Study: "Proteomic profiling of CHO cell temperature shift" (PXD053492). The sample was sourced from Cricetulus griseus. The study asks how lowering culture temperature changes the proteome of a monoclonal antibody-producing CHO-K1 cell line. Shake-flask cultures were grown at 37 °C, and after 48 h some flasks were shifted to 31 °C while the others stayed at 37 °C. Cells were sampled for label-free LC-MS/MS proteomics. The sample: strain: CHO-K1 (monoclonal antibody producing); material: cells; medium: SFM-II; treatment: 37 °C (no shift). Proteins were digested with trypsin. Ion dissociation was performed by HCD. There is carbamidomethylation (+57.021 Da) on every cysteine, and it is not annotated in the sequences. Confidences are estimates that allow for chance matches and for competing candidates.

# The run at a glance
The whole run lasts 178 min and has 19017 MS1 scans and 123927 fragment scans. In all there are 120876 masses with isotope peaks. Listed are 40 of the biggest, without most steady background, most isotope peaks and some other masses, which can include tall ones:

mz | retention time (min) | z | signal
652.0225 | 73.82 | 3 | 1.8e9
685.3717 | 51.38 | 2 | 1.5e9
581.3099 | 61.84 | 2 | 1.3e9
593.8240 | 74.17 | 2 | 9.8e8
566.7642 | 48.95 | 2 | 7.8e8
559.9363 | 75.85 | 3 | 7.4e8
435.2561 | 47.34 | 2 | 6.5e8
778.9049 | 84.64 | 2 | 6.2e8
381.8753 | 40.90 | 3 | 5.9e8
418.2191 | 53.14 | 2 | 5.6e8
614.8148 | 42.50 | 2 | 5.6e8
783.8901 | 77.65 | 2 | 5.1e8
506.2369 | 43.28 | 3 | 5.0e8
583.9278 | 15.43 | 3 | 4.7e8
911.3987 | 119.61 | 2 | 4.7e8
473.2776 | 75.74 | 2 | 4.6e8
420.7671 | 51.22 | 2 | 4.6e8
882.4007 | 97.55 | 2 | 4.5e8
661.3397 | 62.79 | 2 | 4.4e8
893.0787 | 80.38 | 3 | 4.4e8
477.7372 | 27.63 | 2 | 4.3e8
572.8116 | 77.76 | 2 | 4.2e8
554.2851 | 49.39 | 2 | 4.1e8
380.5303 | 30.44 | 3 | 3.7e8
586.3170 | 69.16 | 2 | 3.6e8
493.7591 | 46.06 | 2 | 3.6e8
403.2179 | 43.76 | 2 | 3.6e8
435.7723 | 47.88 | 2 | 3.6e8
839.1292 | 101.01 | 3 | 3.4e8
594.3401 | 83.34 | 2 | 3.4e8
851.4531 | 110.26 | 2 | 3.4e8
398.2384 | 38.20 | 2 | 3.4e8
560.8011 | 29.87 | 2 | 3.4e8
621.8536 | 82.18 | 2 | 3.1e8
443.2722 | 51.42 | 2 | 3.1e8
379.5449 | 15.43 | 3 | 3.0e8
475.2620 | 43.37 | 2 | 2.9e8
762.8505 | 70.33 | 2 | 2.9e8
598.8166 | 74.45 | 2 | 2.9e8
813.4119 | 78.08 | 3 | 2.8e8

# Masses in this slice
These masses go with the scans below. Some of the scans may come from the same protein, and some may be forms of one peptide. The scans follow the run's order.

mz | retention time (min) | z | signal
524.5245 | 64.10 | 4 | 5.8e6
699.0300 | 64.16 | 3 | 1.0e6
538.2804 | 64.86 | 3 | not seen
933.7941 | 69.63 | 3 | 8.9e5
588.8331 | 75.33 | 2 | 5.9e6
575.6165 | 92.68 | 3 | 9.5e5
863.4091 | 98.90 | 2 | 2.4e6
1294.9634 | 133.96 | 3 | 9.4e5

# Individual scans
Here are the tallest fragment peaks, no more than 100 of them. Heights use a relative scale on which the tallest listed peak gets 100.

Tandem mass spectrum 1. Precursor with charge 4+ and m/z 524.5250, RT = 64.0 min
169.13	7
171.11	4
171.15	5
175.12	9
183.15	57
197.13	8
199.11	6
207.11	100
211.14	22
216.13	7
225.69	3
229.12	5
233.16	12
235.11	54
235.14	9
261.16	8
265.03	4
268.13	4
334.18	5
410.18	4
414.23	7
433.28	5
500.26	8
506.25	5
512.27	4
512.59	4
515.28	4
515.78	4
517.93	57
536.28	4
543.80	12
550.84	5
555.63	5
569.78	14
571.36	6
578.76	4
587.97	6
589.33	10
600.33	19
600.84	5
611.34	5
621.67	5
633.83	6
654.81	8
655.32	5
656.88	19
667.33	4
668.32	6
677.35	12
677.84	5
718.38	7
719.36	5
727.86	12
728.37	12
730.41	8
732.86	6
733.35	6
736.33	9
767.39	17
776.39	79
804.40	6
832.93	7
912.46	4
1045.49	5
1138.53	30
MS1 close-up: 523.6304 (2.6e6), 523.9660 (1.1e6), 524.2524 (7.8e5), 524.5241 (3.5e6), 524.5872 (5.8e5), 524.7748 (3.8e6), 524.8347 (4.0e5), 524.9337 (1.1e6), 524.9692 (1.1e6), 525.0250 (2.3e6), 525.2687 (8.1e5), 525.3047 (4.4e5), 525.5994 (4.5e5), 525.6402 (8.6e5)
Explained peaks:
ion	m/z
int. VP-CO	169.13
int. PT-CO	171.11
y1	175.12
int. PL-CO	183.15
int. VP	197.13
int. PT	199.11
a2	207.11
int. PL	211.14
int. SK	216.13
b2	235.11
b3	334.18
int. PTSK	414.23
y14³⁺	517.93
y15³⁺	555.63
y10²⁺	569.78
y16³⁺	587.97
y5	589.33
y11²⁺	633.83
y12-H2O²⁺	668.32
y12²⁺	677.35
y6	718.38
y13-NH3²⁺	719.36
y13²⁺	727.86
y13²⁺ isotope	728.37
y14-H2O²⁺	767.39
y14²⁺	776.39
y15²⁺	832.93
y8	912.46
y10	1138.53
Candidate sequences:
* SFVPLPTSKPEGHESLVDR (confidence 0.99)

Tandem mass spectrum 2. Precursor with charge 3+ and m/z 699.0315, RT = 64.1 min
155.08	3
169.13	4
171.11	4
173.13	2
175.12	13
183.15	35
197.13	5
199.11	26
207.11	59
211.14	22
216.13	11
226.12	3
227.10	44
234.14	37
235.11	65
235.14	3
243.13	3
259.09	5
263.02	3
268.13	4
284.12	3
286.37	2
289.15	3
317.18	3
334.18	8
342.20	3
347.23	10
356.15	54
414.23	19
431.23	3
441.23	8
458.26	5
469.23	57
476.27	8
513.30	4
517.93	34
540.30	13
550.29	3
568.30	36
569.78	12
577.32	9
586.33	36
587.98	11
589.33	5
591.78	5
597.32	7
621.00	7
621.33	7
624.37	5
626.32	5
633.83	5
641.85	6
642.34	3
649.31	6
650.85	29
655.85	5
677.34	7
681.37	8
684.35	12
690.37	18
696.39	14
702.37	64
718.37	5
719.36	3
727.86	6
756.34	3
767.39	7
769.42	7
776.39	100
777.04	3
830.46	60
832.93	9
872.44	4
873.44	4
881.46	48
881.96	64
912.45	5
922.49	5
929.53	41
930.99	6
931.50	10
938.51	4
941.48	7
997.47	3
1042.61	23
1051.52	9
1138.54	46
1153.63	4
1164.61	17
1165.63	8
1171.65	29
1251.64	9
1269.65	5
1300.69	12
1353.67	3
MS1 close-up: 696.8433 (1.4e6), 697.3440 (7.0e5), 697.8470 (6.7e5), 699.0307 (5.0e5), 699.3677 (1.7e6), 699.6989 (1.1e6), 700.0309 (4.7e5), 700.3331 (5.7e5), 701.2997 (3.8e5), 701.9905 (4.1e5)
Same neutral mass as scan 1, in a different charge state and at about the same time. Shared peaks include scan 1's y10, y10²⁺, y11²⁺, y12²⁺, y13²⁺, y14²⁺, y15²⁺ and y16³⁺.
Explained peaks:
ion	m/z
y1	175.12
a2	207.11
b2	235.11
int. PEG	284.12
int. TSK	317.18
b3	334.18
int. PTSK	414.23
b4	431.23
y10²⁺	569.78
y16³⁺	587.98
y5	589.33
y17³⁺	621.00
int. PLPTSK	624.37
y11²⁺	633.83
y12²⁺	677.34
y6	718.37
y13²⁺	727.86
y14-H2O²⁺	767.39
y14²⁺	776.39
y15²⁺	832.93
y16²⁺	881.46
y16²⁺ isotope	881.96
y8	912.45
y17-NH3²⁺	922.49
y17²⁺	930.99
y17²⁺ isotope	931.50
y10	1138.54
b11-H2O	1165.63
y12	1353.67
Candidate sequences:
* SFVPLPTSKPEGHESLVDR (confidence 0.99)

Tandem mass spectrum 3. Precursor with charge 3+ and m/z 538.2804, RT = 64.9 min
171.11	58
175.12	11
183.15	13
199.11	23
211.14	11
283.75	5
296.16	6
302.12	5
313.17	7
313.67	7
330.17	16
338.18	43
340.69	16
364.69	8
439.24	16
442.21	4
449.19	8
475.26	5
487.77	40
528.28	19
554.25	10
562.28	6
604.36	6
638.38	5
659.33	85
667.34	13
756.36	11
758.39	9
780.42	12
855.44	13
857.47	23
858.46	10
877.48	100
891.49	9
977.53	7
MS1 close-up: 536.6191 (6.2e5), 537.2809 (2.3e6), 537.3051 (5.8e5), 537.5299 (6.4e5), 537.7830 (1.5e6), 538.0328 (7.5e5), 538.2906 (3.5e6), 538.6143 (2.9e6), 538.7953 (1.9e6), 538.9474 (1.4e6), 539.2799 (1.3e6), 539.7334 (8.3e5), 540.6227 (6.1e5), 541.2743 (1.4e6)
Explained peaks:
ion	m/z
b2	171.11
y1	175.12
int. PL-CO	183.15
b4-NH3²⁺	199.11
int. PL	211.14
b6²⁺	313.17
y5²⁺	330.17
int. NPMV	442.21
y3	449.19
b5	528.28
y4	562.28
y5	659.33
b7	756.36
y6	758.39
b8	855.44
y7	857.47
Candidate sequences:
* GIKDNPMVVPLCNR (confidence 0.99)

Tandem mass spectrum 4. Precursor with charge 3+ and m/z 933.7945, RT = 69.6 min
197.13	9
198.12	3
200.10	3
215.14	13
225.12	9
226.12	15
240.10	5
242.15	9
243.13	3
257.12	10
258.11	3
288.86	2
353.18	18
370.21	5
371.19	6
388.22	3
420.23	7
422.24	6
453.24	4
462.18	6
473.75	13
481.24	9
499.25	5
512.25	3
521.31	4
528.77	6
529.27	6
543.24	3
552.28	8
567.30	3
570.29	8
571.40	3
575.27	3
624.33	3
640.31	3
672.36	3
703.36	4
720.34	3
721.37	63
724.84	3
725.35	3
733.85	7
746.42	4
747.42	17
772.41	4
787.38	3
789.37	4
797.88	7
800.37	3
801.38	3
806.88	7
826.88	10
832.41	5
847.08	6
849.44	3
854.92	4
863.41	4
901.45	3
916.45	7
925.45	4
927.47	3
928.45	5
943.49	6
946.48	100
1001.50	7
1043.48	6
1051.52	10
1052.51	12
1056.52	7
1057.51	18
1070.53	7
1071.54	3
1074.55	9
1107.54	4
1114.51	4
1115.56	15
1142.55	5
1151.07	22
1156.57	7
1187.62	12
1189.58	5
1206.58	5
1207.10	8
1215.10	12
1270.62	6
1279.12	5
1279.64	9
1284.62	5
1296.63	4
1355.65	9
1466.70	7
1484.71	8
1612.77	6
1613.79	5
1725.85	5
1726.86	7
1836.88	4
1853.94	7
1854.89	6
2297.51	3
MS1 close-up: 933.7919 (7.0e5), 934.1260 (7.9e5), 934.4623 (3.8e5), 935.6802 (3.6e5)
Explained peaks:
ion	m/z
int. QP-CO	198.12
int. QA	200.10
a2	215.14
b2-H2O	225.12
int. QP	226.12
int. LQ	242.15
b2	243.13
int. QQ	257.12
b3-H2O	353.18
int. LQQ	370.21
b3	371.19
y3	420.23
int. PGFC	462.18
y8²⁺	473.75
b4-H2O	481.24
b4	499.25
int. PESTQ	543.24
b5-H2O	552.28
y4	567.30
b5	570.29
int. PGFCI	575.27
y5	624.33
b11-NH3²⁺	640.31
y6	721.37
b13-H2O²⁺	733.85
b14-H2O²⁺	797.88
b14²⁺	806.88
y7-NH3	832.41
y7	849.44
b15-NH3²⁺	854.92
b15²⁺	863.41
b16²⁺	927.47
y16²⁺	943.49
y8	946.48
y18²⁺	1051.52
b9-H2O	1052.51
y9-NH3	1057.51
b9	1070.53
y9	1074.55
y19²⁺	1115.56
y20-NH3²⁺	1142.55
y20²⁺	1151.07
y10	1187.62
y21-NH3²⁺	1206.58
y21²⁺	1215.10
b22²⁺	1270.62
y22²⁺	1279.12
b11	1296.63
b13-H2O	1466.70
b13	1484.71
b14	1612.77
b15	1725.85
b15 isotope	1726.86
b16-NH3	1836.88
Candidate sequences:
* ELQQAQTDRPESTQIQPQPGFCIK (confidence 0.99)

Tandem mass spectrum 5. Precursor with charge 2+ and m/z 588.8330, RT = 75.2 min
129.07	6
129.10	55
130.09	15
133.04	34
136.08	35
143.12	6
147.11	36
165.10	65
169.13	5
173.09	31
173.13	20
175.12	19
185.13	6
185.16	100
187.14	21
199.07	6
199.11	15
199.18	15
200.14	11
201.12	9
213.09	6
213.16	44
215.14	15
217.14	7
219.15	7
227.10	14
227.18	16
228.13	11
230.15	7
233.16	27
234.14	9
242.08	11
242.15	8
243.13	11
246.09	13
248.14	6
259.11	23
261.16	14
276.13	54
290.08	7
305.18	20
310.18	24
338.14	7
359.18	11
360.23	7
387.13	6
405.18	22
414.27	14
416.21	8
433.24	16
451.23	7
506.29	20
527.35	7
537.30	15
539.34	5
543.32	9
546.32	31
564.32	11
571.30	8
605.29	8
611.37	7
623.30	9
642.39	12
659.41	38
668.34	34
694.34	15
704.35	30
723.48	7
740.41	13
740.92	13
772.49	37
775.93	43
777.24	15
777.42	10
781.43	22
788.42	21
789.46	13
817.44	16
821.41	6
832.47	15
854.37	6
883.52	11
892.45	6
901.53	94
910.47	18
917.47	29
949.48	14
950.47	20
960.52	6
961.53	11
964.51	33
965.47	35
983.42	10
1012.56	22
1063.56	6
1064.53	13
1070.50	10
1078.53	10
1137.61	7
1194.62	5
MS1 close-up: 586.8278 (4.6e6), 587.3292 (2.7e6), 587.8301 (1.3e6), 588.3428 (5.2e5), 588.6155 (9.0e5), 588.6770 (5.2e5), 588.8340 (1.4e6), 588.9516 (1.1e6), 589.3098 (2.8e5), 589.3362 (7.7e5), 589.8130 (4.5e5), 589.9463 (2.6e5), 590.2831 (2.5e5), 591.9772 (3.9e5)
Explained peaks:
ion	m/z
y1-H2O	129.10
y1-NH3	130.09
y1	147.11
y2	234.14
a2	248.14
b2-NH3	259.11
b2	276.13
y3	305.18
b3	405.18
y4-NH3	416.21
y4	433.24
y9-H2O²⁺	506.29
y5	546.32
y6	659.41
y7	772.49
y8-H2O	883.52
y8	901.53
Candidate sequences:
* FQELLLQASK (confidence 0.99)
Likely also present: TKEYTACELMNIYK, charge 3, m/z 588.61; its peaks: b2 230.15, y2 310.18, y4 537.30, b5 623.30, y5 668.34, b6 694.34, b7 854.37, y7 910.47, b8 983.42, y8 1070.50

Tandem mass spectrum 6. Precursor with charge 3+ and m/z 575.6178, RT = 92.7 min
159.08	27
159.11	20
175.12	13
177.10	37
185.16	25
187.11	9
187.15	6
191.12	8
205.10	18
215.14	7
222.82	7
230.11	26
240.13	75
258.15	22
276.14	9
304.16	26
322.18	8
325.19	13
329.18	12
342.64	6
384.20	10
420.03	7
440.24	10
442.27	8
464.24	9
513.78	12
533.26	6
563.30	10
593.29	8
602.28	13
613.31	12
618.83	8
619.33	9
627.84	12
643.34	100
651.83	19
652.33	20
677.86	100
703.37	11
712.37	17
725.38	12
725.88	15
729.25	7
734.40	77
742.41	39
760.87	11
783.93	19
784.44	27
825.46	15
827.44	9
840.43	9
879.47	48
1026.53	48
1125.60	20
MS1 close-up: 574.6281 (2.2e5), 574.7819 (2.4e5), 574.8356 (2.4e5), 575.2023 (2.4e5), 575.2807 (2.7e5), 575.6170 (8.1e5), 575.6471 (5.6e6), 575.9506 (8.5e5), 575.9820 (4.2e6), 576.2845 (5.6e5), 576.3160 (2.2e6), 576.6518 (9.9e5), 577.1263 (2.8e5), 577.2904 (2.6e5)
Explained peaks:
ion	m/z
y1	175.12
a2	177.10
b2	205.10
b3	276.14
y8²⁺	464.24
y10-H2O²⁺	593.29
y10²⁺	602.28
y11²⁺	651.83
y6	703.37
y13²⁺	760.87
y7	840.43
Candidate sequences:
* GFAFVEFSHLQDATR (confidence 0.90)
Likely also present: ASVITQVFHVPLEER, charge 3, m/z 575.65; its peaks: b2 159.08, b3 258.15, y2 304.16, y5 643.34, y6 742.41, y7 879.47, y8 1026.53, y9 1125.60

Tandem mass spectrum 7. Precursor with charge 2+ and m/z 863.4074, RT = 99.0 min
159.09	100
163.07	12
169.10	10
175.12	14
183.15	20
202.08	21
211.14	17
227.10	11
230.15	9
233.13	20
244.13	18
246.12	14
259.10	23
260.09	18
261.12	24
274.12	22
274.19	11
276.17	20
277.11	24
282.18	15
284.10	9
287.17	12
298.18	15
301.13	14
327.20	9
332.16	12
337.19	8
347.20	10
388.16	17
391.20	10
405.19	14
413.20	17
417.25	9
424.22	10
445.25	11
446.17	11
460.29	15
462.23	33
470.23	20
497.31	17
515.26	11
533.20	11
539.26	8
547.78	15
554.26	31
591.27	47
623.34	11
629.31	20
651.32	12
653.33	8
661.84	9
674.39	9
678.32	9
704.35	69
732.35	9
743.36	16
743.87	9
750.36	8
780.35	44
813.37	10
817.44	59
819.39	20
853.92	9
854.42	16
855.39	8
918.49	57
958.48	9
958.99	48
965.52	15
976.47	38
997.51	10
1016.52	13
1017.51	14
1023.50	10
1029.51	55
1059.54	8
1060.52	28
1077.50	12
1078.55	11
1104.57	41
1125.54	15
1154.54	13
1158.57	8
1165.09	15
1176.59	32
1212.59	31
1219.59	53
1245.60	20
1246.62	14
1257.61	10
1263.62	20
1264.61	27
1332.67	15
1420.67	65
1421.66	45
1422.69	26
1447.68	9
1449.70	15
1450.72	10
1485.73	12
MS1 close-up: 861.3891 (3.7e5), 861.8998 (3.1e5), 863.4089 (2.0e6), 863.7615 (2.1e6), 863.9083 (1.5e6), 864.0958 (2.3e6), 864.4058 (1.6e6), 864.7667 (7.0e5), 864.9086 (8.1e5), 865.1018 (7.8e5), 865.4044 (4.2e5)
Explained peaks:
ion	m/z
y1	175.12
y2	276.17
y3	347.20
b4-H2O	405.19
y4	462.23
y5	591.27
b6	651.32
y6	704.35
p-H2O²⁺	854.42
b11	1264.61
y12	1450.72
Candidate sequences:
* GFAFVEFSHLQ[Deamidated]DATR (confidence 0.35)

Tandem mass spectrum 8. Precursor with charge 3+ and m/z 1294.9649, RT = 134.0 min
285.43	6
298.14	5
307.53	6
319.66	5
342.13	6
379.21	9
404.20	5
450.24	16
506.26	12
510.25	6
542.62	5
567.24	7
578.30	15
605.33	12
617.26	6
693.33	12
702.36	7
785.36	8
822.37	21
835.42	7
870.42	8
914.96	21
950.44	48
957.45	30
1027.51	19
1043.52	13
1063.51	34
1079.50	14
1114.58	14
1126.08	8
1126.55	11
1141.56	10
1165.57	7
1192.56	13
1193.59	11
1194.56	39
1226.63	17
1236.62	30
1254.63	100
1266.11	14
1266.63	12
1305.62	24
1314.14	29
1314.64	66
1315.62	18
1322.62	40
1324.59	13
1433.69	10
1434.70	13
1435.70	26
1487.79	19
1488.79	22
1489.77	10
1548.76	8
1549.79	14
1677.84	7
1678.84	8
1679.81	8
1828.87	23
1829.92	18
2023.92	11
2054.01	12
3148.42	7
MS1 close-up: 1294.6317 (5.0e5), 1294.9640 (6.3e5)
Explained peaks:
ion	m/z
y3	379.21
y4	450.24
y5	578.30
int. PPPVDV	605.33
y6	693.33
y7	822.37
b7	870.42
y8	950.44
b8	957.45
y9	1063.51
b10	1141.56
y10	1194.56
a11	1226.63
b11-H2O	1236.62
b11	1254.63
y23-NH3²⁺	1305.62
y23²⁺	1314.14
y23²⁺ isotope	1314.64
y11	1322.62
y12	1435.70
y13	1548.76
y14	1677.84
y14 isotope	1678.84
Candidate sequences:
* VFINVCHSPSIPPPVDVTEDELLQMLQEDQAGFR at M+2 (confidence 0.90)

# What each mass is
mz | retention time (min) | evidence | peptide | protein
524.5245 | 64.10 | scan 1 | SFVPLPTSKPEGHESLVDR | U6 snRNA-associated Sm-like protein LSm2 (A0A061IM03)
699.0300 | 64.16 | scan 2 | SFVPLPTSKPEGHESLVDR | U6 snRNA-associated Sm-like protein LSm2 (A0A061IM03)
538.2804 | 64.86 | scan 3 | GIKDNPMVVPLCNR | U6 snRNA-associated Sm-like protein LSm2 (A0A061IM03)
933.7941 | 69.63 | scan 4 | ELQQAQTDRPESTQIQPQPGFCIK | Pih1d1
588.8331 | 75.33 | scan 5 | FQELLLQASK | Pih1d1
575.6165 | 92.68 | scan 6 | GFAFVEFSHLQDATR | Rbm10
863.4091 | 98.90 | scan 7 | GFAFVEFSHLQ[Deamidated]DATR (only a guess) | Rbm10, if the peptide is right
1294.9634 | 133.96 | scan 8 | VFINVCHSPSIPPPVDVTEDELLQMLQEDQAGFR at M+2 | Pih1d1

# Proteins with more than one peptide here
- Scans 1, 2 and 3: 2 peptides of U6 snRNA-associated Sm-like protein LSm2 (H671_1g2778, A0A061IM03). These scans cover residues 876-889 and 1221-1239 of its 2389 residues.
- Scans 4, 5 and 8: 3 peptides of PIH1 domain-containing protein 1 (Pih1d1, A0A9J7H1J7). These scans cover residues 24-57 and 65-98 of its 315 residues.